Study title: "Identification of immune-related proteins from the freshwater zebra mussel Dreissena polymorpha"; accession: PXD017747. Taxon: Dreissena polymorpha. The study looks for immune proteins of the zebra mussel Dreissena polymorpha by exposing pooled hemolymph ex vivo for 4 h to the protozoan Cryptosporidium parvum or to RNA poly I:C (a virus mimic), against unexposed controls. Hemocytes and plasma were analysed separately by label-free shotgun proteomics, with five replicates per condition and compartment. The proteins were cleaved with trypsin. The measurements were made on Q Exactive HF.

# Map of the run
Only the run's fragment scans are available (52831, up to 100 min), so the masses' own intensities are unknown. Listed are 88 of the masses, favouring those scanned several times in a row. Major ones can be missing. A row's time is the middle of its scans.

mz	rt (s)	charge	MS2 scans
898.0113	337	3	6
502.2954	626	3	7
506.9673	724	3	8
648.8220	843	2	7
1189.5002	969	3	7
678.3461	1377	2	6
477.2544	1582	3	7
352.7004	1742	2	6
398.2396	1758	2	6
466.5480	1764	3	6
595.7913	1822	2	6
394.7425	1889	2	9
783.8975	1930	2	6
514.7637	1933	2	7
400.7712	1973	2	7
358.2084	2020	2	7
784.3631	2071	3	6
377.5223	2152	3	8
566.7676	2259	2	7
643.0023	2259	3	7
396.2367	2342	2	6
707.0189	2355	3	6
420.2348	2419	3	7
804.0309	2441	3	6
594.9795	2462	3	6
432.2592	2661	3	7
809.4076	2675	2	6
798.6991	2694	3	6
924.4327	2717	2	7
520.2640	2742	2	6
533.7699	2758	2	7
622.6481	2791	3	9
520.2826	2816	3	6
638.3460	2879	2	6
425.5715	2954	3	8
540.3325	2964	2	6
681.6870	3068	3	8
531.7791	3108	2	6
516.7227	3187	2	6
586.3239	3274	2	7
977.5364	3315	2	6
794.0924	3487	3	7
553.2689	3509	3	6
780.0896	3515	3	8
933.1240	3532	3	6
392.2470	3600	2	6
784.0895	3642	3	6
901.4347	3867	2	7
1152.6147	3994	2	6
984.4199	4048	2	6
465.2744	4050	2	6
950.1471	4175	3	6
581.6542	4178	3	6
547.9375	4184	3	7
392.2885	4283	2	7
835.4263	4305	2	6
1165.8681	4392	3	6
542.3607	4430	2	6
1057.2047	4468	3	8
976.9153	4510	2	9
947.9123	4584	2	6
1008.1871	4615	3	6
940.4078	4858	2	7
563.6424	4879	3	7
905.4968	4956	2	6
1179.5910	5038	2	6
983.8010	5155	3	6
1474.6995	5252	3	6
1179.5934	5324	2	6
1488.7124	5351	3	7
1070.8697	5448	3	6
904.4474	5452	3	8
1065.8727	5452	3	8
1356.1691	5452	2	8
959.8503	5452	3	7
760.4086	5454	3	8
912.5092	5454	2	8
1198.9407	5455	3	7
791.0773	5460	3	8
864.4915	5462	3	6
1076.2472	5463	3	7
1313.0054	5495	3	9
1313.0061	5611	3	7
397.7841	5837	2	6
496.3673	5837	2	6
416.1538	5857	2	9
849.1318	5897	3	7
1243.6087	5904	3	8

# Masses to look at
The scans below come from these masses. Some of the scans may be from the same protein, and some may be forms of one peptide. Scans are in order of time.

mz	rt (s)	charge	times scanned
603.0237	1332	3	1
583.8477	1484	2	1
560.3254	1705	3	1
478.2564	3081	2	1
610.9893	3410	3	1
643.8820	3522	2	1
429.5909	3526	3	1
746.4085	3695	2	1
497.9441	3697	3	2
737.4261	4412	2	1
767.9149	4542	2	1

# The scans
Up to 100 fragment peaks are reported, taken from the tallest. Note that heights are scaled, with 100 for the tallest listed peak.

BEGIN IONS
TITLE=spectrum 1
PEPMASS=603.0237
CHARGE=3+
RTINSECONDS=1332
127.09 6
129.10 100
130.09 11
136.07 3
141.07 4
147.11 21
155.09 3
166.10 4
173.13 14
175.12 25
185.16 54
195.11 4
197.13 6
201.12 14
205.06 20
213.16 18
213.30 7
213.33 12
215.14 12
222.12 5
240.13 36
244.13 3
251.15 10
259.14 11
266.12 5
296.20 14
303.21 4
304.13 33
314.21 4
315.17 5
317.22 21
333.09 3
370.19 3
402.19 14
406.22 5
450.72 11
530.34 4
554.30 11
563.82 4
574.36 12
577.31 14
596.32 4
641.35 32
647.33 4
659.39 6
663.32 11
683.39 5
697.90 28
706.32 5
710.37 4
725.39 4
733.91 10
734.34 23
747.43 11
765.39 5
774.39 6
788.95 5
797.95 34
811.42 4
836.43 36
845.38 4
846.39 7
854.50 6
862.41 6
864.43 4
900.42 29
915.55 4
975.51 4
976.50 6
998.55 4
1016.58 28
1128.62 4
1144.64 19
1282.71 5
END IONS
Candidates: {"VLTVIHQTQKENLRK": 0.99}
From: Large ribosomal subunit protein uL29 (DPMN_111794, A0A9D4KEH4)
Explained peaks: 129.10 -> y1-H2O | 185.16 -> a2 | 797.95 -> y13++ | 641.35 -> y10++ | 1016.58 -> y8 | 697.90 -> y11++ | 147.11 -> y1 | 1144.64 -> y9 | 213.16 -> b2 | 296.20 -> b3-H2O | 747.43 -> y12++ | 130.09 -> y1-NH3 | 854.50 -> y14++ | 659.39 -> y5 | 788.95 -> y13-H2O++ | 530.34 -> y4 | 314.21 -> b3 | 915.55 -> y7 | 563.82 -> y9-H2O++ | 303.21 -> y2

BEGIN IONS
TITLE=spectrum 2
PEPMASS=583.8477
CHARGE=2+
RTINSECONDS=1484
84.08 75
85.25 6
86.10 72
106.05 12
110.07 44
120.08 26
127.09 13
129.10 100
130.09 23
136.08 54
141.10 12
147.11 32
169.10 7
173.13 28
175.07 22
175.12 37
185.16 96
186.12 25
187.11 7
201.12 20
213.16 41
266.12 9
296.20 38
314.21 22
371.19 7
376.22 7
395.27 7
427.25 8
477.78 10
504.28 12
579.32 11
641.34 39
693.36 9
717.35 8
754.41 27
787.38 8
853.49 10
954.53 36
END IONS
Compared with scan 1, this peptide measures about 640.37 Da lighter. The peaks in common include scan 1's b2, b3 and y1. Moved by the same mass, divided by the ion's charge: that scan's y8 to 376.22 (y3 here), y9 to 504.28 (y4 here), y12++ to 427.25 (y7++ here), y13++ to 477.78 (y8++ here).
Candidates: {"VLTVIHQTQK": 0.99}
From: Large ribosomal subunit protein uL29 (DPMN_111794, A0A9D4KEH4)
Explained peaks: 129.10 -> y1-H2O | 185.16 -> a2 | 84.08 -> immonium K-NH3 | 86.10 -> immonium L/I | 110.07 -> immonium H | 213.16 -> b2 | 641.34 -> y5 | 296.20 -> b3-H2O | 954.53 -> y8 | 147.11 -> y1 | 173.13 -> int. TV-CO | 754.41 -> y6 | 130.09 -> y1-NH3 | 314.21 -> b3 | 201.12 -> int. TV | 504.28 -> y4 | 853.49 -> y7 | 477.78 -> y8++ | 266.12 -> int. HQ | 427.25 -> y7++ | 376.22 -> y3 | 395.27 -> b4-H2O

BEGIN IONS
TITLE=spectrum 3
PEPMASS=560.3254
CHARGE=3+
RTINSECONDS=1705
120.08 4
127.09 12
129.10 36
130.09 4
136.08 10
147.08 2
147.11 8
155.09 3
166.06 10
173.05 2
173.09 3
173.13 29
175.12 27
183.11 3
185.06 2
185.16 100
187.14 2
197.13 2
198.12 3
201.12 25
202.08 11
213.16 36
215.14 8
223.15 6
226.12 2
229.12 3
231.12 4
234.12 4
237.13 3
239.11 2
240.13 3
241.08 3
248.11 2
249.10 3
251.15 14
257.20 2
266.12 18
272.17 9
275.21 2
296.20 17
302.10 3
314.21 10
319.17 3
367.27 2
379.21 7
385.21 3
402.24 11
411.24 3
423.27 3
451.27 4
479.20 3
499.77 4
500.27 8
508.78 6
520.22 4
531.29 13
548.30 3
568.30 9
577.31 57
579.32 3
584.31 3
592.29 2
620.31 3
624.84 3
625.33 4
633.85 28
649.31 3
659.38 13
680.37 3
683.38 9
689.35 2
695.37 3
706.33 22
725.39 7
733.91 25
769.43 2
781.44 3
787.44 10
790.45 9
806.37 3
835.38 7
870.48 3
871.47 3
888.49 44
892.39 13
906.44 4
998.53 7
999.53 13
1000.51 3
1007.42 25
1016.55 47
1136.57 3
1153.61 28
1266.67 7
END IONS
Relative to scan 1, the neutral mass is about 128.09 Da lighter. The peaks in common include that scan's b2 and b3. Shifted by that mass: scan 1's y2 to 175.12 (y1 here), y4 to 402.24 (y3 here), y5 to 531.29 (y4 here), y7 to 787.44 (y6 here), y8 to 888.49 (y7 here).
Candidates: {"VLTVIHQTQKENLR": 0.99}
From: Large ribosomal subunit protein uL29 (DPMN_111794, A0A9D4KEH4)
Explained peaks: 185.16 -> a2 | 577.31 -> y9++ | 1016.55 -> y8 | 888.49 -> y7 | 213.16 -> b2 | 173.13 -> int. TV-CO | 633.85 -> y10++ | 1153.61 -> y9 | 175.12 -> y1 | 201.12 -> int. TV | 733.91 -> y12++ | 266.12 -> int. HQ | 296.20 -> b3-H2O | 251.15 -> int. IH | 531.29 -> y4 | 999.53 -> y8-NH3 | 659.38 -> y5 | 402.24 -> y3 | 787.44 -> y6 | 314.21 -> b3 | 683.38 -> y11++ | 568.30 -> y9-H2O++ | 790.45 -> y13++ | 500.27 -> y8-NH3++ | 215.14 -> int. LT | 725.39 -> y12-NH3++ | 379.21 -> int. IHQ | 998.53 -> y8-H2O | 223.15 -> int. IH-CO | 508.78 -> y8++ | 451.27 -> int. TVIH | 499.77 -> y8-H2O++ | 625.33 -> y10-NH3++ | 781.44 -> y13-H2O++ | 624.84 -> y10-H2O++ | 1136.57 -> y9-NH3 | 183.11 -> int. TV-H2O | 871.47 -> y7-NH3 | 870.48 -> y7-H2O | 197.13 -> int. LT-H2O | 187.14 -> int. LT-CO | 769.43 -> y6-H2O

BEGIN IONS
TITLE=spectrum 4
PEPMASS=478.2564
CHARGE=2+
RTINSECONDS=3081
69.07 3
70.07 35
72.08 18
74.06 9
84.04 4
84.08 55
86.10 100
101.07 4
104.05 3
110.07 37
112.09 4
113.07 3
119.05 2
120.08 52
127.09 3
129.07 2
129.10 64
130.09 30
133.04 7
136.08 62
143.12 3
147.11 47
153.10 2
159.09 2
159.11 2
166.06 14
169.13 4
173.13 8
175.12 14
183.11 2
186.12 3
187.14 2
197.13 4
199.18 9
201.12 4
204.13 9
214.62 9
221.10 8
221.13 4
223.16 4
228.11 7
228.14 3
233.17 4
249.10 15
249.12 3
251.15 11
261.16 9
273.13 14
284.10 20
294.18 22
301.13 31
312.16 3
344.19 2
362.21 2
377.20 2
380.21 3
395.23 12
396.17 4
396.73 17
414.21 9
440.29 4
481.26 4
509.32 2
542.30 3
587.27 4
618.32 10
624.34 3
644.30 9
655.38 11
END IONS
Candidates: {"YHLFTFK": 0.99}
From: ADF-H domain-containing protein (DPMN_129831, A0A9D4K0W8)
Explained peaks: 86.10 -> immonium L/I | 129.10 -> y1-H2O | 136.08 -> immonium Y | 84.08 -> immonium K-NH3 | 120.08 -> immonium F | 147.11 -> y1 | 110.07 -> immonium H | 301.13 -> b2 | 130.09 -> y1-NH3 | 294.18 -> y2 | 396.73 -> y6++ | 273.13 -> a2 | 395.23 -> y3 | 655.38 -> y5 | 251.15 -> int. HL | 414.21 -> b3 | 74.06 -> immonium T | 261.16 -> int. LF | 221.13 -> int. FT-CO | 233.17 -> int. LF-CO | 223.16 -> int. HL-CO | 542.30 -> y4 | 249.12 -> int. FT | 344.19 -> int. LFT-H2O | 362.21 -> int. LFT

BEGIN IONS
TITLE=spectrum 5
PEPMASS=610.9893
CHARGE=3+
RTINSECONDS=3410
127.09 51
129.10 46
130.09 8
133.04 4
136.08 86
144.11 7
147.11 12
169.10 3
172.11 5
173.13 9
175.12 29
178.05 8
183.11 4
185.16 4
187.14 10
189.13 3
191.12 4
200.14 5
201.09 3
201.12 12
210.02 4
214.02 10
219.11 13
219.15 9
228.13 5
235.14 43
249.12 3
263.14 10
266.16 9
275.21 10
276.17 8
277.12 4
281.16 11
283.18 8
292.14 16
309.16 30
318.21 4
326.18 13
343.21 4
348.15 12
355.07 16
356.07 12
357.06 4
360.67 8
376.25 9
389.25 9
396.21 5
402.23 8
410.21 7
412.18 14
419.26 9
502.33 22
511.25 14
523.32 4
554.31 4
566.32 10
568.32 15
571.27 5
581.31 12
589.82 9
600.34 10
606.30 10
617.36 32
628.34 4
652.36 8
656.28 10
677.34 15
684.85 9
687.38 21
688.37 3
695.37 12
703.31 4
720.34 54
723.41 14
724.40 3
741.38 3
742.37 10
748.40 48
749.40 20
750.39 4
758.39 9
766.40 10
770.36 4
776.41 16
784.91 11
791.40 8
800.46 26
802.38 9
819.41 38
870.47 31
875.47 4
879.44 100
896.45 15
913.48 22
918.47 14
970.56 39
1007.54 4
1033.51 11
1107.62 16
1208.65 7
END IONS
Candidates: {"VYSIC(cam)THGILSGPAISR": 0.99}
From: ribose-phosphate diphosphokinase (DPMN_115477, A0A9D4KM13)
Explained peaks: 136.08 -> immonium Y | 235.14 -> a2 | 970.56 -> y10 | 175.12 -> y1 | 800.46 -> y8 | 687.38 -> y7 | 776.41 -> b15-H2O++ | 1107.62 -> y11 | 784.91 -> y15++ | 600.34 -> y6 | 263.14 -> b2 | 684.85 -> y13++ | 133.04 -> immonium C(cam) | 554.31 -> y11++

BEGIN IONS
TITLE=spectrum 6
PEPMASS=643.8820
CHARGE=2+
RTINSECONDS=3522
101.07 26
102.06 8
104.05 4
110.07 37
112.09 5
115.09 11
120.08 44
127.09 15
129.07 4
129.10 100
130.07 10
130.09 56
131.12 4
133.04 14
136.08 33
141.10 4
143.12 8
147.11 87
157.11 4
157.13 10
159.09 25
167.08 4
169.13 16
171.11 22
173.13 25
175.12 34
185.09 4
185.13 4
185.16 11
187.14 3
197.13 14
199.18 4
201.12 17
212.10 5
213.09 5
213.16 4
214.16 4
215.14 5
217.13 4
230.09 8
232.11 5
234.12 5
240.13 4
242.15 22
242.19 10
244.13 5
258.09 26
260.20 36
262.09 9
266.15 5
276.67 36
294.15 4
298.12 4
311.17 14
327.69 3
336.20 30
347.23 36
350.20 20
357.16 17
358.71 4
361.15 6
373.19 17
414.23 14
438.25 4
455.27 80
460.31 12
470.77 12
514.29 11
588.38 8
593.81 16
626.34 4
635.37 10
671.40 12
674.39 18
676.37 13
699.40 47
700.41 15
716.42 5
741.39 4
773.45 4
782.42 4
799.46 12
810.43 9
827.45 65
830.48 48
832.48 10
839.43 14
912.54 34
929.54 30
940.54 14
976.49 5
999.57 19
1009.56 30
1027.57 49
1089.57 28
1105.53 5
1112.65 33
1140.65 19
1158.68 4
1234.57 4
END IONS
Candidates: {"RALNPFQLSLK": 0.99}
From: Large ribosomal subunit protein uL29 (DPMN_111794, A0A9D4KEH4)
Explained peaks: 129.10 -> y1-H2O | 147.11 -> y1 | 455.27 -> b4 | 827.45 -> b7 | 130.09 -> y1-NH3 | 1027.57 -> b9 | 699.40 -> b6 | 120.08 -> immonium F | 347.23 -> y3 | 260.20 -> y2 | 276.67 -> b5++ | 912.54 -> a8 | 1112.65 -> y10-H2O | 1009.56 -> b9-H2O | 101.07 -> immonium Q | 173.13 -> int. LS-CO | 242.15 -> int. QL | 350.20 -> b6++ | 999.57 -> a9 | 1140.65 -> b10 | 201.12 -> int. LS | 373.19 -> int. PFQ | 414.23 -> b7++ | 940.54 -> b8 | 799.46 -> a7 | 460.31 -> y4 | 470.77 -> b8++ | 671.40 -> a6 | 514.29 -> b9++ | 832.48 -> y7 | 242.19 -> y2-H2O | 635.37 -> precursor-NH3++ | 157.13 -> int. AL-CO | 810.43 -> b7-NH3 | 588.38 -> y5 | 212.10 -> int. NP | 112.09 -> immonium R-NH3 | 438.25 -> b4-NH3 | 185.13 -> int. AL | 214.16 -> int. QL-CO

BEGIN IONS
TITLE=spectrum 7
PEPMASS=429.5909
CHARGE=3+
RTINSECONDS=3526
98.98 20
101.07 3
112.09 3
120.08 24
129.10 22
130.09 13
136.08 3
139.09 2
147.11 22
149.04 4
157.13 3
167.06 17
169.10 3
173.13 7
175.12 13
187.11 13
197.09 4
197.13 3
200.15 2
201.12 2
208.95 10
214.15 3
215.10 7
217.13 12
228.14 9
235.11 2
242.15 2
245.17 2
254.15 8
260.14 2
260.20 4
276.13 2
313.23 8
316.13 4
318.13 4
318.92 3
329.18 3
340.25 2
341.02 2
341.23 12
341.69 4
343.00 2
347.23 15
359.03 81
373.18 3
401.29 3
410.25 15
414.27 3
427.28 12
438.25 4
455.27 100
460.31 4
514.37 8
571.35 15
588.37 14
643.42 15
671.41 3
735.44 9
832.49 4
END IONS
The same neutral mass as scan 6, at another charge and at about the same time. Recurring here: scan 6's b4, y1, y2, y3, y4, y5 and y7.
Candidates: {"RALNPFQLSLK": 0.99}
From: Large ribosomal subunit protein uL29 (DPMN_111794, A0A9D4KEH4)
Explained peaks: 455.27 -> b4 | 120.08 -> immonium F | 147.11 -> y1 | 129.10 -> y1-H2O | 347.23 -> y3 | 571.35 -> y5-NH3 | 588.37 -> y5 | 130.09 -> y1-NH3 | 427.28 -> a4 | 341.23 -> b3 | 228.14 -> b2 | 735.44 -> y6 | 313.23 -> a3 | 173.13 -> int. LS-CO | 460.31 -> y4 | 341.69 -> b6-NH3++ | 260.20 -> y2 | 438.25 -> b4-NH3 | 832.49 -> y7 | 329.18 -> int. QLS | 112.09 -> immonium R-NH3 | 101.07 -> immonium Q | 214.15 -> int. QL-CO | 201.12 -> int. LS | 200.15 -> a2 | 242.15 -> int. QL | 276.13 -> int. FQ

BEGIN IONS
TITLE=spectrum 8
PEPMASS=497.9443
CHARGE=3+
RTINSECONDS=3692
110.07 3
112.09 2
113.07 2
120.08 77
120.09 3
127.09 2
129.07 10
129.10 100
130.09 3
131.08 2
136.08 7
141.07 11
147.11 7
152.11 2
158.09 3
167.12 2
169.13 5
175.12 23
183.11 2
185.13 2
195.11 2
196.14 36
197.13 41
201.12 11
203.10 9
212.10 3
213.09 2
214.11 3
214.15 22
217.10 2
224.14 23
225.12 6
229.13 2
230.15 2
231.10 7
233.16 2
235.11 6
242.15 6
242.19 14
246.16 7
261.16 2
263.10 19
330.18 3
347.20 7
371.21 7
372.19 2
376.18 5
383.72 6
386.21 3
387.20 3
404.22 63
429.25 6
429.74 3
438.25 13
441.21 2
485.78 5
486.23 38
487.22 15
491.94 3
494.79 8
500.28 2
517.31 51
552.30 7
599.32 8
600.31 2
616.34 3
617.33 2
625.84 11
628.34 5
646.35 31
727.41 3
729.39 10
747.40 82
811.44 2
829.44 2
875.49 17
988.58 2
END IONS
Candidates: {"QLFDLKTELGTAR": 0.99}
From: Large ribosomal subunit protein uL29 (DPMN_111794, A0A9D4KEH4)
Explained peaks: 747.40 -> y7 | 120.08 -> immonium F | 404.22 -> y4 | 517.31 -> y5 | 486.23 -> b4-H2O | 646.35 -> y6 | 175.12 -> y1 | 224.14 -> b2-H2O | 214.15 -> a2 | 263.10 -> int. FD | 875.49 -> y8 | 242.19 -> int. LK | 438.25 -> y8++ | 625.84 -> y11++ | 729.39 -> y7-H2O | 203.10 -> int. TE-CO | 599.32 -> b5-H2O | 494.79 -> y9++ | 371.21 -> b3-H2O | 347.20 -> y3 | 552.30 -> y10++ | 231.10 -> int. TE | 246.16 -> y2 | 242.15 -> b2 | 225.12 -> b2-NH3 | 235.11 -> int. FD-CO | 429.25 -> y8-H2O++ | 376.18 -> int. LFD | 485.78 -> y9-H2O++ | 628.34 -> y6-H2O | 727.41 -> b6-H2O | 158.09 -> y1-NH3 | 429.74 -> y8-NH3++ | 330.18 -> y3-NH3 | 491.94 -> precursor-H2O+++ | 387.20 -> y4-NH3 | 386.21 -> y4-H2O | 988.58 -> y9 | 372.19 -> b3-NH3 | 112.09 -> immonium R-NH3 | 230.15 -> int. KT | 229.13 -> y2-NH3 | 829.44 -> b7-NH3 | 500.28 -> y5-NH3 | 617.33 -> b5 | 213.09 -> int. TE-H2O

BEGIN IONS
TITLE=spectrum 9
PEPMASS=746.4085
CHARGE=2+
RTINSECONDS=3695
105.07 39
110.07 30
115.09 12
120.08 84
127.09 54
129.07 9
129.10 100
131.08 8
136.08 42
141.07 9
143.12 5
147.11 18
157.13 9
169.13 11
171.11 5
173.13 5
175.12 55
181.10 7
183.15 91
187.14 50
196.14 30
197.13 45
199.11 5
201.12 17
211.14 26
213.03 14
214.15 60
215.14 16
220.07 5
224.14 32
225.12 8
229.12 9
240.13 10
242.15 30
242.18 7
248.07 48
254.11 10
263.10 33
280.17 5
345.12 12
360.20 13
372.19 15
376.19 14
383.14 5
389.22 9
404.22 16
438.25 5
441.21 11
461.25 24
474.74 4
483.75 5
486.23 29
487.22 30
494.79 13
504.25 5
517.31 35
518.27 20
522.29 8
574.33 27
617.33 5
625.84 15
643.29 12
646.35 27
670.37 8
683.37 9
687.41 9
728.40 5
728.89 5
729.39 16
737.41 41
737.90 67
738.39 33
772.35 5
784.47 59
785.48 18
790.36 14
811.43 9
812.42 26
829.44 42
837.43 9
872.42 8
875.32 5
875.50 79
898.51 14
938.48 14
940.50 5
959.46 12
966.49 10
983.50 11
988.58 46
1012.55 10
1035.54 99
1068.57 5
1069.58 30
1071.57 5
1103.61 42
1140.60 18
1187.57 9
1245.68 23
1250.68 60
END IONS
The same neutral mass as scan 8, at another charge and at about the same time. The peaks in common include that scan's y4, y5, y6, y8, y8++, y9, y9++ and y11++.
Candidates: {"QLFDLKTELGTAR": 0.90}
From: Large ribosomal subunit protein uL29 (DPMN_111794, A0A9D4KEH4)
Explained peaks: 120.08 -> immonium F | 875.50 -> y8 | 737.90 -> precursor-NH3++ | 1250.68 -> y11 | 214.15 -> a2 | 175.12 -> y1 | 988.58 -> y9 | 829.44 -> b7-NH3 | 1103.61 -> y10 | 737.41 -> precursor-H2O++ | 517.31 -> y5 | 224.14 -> b2-H2O | 242.15 -> b2 | 487.22 -> b4-NH3 | 486.23 -> b4-H2O | 646.35 -> y6 | 404.22 -> y4 | 729.39 -> y7-H2O | 625.84 -> y11++ | 372.19 -> b3-NH3 | 376.19 -> int. LFD | 494.79 -> y9++ | 389.22 -> b3 | 225.12 -> b2-NH3 | 617.33 -> b5 | 1071.57 -> b9-NH3 | 438.25 -> y8++ | 728.40 -> b6-NH3 | 504.25 -> b4
Further peaks fit a co-eluting peptide: SC(cam)PIPTVSEEFVK [z=2] - 147.11 -> y1 | 248.07 -> b2 | 345.12 -> b3 | 522.29 -> y4 | 837.43 -> y7 | 938.48 -> y8 | 1035.54 -> y9 | 1245.68 -> y11

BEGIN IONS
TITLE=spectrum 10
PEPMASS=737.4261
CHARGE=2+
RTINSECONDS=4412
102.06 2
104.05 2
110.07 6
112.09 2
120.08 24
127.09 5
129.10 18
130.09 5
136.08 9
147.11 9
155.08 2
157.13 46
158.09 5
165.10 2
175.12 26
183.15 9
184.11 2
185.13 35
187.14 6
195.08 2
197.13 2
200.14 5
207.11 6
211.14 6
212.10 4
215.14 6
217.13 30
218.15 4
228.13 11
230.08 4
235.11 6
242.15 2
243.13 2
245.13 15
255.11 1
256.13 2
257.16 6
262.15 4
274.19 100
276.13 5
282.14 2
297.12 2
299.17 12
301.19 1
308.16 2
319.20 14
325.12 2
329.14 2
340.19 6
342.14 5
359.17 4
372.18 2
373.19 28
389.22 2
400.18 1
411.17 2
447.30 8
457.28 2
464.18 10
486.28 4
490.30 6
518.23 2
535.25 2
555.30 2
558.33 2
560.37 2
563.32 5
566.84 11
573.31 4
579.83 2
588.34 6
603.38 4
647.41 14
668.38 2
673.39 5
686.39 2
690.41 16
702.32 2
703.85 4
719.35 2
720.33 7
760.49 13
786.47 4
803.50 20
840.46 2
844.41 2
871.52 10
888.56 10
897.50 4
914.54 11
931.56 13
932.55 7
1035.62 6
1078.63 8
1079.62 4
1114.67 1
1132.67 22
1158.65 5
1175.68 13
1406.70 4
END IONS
Candidates: {"ALNPFQLSLK(carb)TAK": 0.90}
From: Large ribosomal subunit protein uL29 (DPMN_111794, A0A9D4KEH4)
Explained peaks: 157.13 -> a2 | 185.13 -> b2 | 373.19 -> int. PFQ | 120.08 -> immonium F | 803.50 -> y7 | 129.10 -> y1-H2O | 690.41 -> y6 | 319.20 -> y3 | 1175.68 -> y10 | 931.56 -> y8 | 299.17 -> b3 | 914.54 -> y8-NH3 | 147.11 -> y1 | 1078.63 -> y9 | 490.30 -> y4 | 588.34 -> y10++ | 1158.65 -> y10-NH3 | 200.14 -> y2-H2O | 673.39 -> y6-NH3 | 130.09 -> y1-NH3 | 359.17 -> int. NPF | 786.47 -> y7-NH3 | 573.31 -> int. PFQLS | 218.15 -> y2 | 603.38 -> y5 | 389.22 -> int. FQL | 579.83 -> y10-NH3++ | 457.28 -> y8-H2O++ | 686.39 -> int. PFQLSL | 282.14 -> b3-NH3 | 301.19 -> y3-H2O

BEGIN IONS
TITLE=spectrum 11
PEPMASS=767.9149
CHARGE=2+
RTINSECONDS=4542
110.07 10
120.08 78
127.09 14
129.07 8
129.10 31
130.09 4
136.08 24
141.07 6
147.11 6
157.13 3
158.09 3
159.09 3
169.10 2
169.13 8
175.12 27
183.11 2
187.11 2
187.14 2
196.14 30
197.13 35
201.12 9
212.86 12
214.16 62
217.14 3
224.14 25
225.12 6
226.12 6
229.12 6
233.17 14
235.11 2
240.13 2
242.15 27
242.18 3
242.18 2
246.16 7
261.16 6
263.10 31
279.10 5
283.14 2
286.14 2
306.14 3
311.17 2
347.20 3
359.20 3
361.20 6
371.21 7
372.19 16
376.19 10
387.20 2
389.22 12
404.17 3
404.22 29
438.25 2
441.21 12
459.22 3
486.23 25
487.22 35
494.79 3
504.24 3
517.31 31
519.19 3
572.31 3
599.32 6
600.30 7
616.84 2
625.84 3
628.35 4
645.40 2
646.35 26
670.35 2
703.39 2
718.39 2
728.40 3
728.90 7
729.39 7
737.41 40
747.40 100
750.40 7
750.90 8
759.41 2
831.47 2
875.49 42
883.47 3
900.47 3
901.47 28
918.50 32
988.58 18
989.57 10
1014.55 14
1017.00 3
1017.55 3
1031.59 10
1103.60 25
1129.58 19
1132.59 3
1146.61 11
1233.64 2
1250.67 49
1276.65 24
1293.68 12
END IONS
Compared with scan 8, this peptide measures about 43.00 Da heavier. Shared peaks include scan 8's b2, y1, y2, y3, y4, y5, y6 and y7. Moved by the same mass: scan 8's y8 to 918.50, y9 to 1031.59.
Candidates: {"QLFDLK(carb)TELGTAR": 0.90}
From: Large ribosomal subunit protein uL29 (DPMN_111794, A0A9D4KEH4)
Explained peaks: 747.40 -> y7 | 120.08 -> immonium F | 214.16 -> a2 | 487.22 -> b4-NH3 | 918.50 -> y8 | 517.31 -> y5 | 263.10 -> int. FD | 404.22 -> y4 | 901.47 -> y8-NH3 | 175.12 -> y1 | 242.15 -> b2 | 646.35 -> y6 | 486.23 -> b4-H2O | 224.14 -> b2-H2O | 1276.65 -> y11-NH3 | 1129.58 -> y10-NH3 | 372.19 -> b3-NH3 | 233.17 -> int. LF-CO | 1014.55 -> y9-NH3 | 389.22 -> b3 | 1293.68 -> y11 | 1146.61 -> y10 | 376.19 -> int. LFD | 1031.59 -> y9 | 201.12 -> int. DL-CO | 246.16 -> y2 | 371.21 -> b3-H2O | 729.39 -> y7-H2O | 600.30 -> b5-NH3 | 229.12 -> int. DL | 261.16 -> int. LF | 225.12 -> b2-NH3 | 599.32 -> b5-H2O | 504.24 -> b4 | 158.09 -> y1-NH3 | 347.20 -> y3 | 387.20 -> y4-NH3 | 235.11 -> int. FD-CO

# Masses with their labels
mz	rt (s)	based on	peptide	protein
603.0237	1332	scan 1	VLTVIHQTQKENLRK	Large ribosomal subunit protein uL29 (A0A9D4KEH4)
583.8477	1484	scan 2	VLTVIHQTQK	Large ribosomal subunit protein uL29 (A0A9D4KEH4)
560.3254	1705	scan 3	VLTVIHQTQKENLR	Large ribosomal subunit protein uL29 (A0A9D4KEH4)
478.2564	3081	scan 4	YHLFTFK	ADF-H domain-containing protein (A0A9D4K0W8)
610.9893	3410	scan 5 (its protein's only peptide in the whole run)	VYSIC(cam)THGILSGPAISR	ribose-phosphate diphosphokinase (A0A9D4KM13) (rests on one peptide)
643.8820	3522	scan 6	RALNPFQLSLK	Large ribosomal subunit protein uL29 (A0A9D4KEH4)
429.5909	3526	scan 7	RALNPFQLSLK	Large ribosomal subunit protein uL29 (A0A9D4KEH4)
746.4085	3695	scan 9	QLFDLKTELGTAR	Large ribosomal subunit protein uL29 (A0A9D4KEH4)
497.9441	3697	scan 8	QLFDLKTELGTAR	Large ribosomal subunit protein uL29 (A0A9D4KEH4)
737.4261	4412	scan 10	ALNPFQLSLK(carb)TAK	Large ribosomal subunit protein uL29 (A0A9D4KEH4)
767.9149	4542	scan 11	QLFDLK(carb)TELGTAR	Large ribosomal subunit protein uL29 (A0A9D4KEH4)

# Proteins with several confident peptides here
- Scans 1, 2, 3, 6, 7, 8, 9, 10 and 11: 6 peptides of Large ribosomal subunit protein uL29 (DPMN_111794, A0A9D4KEH4). These scans cover residues 22-34, 59-73 and 95-108 of its 125 residues.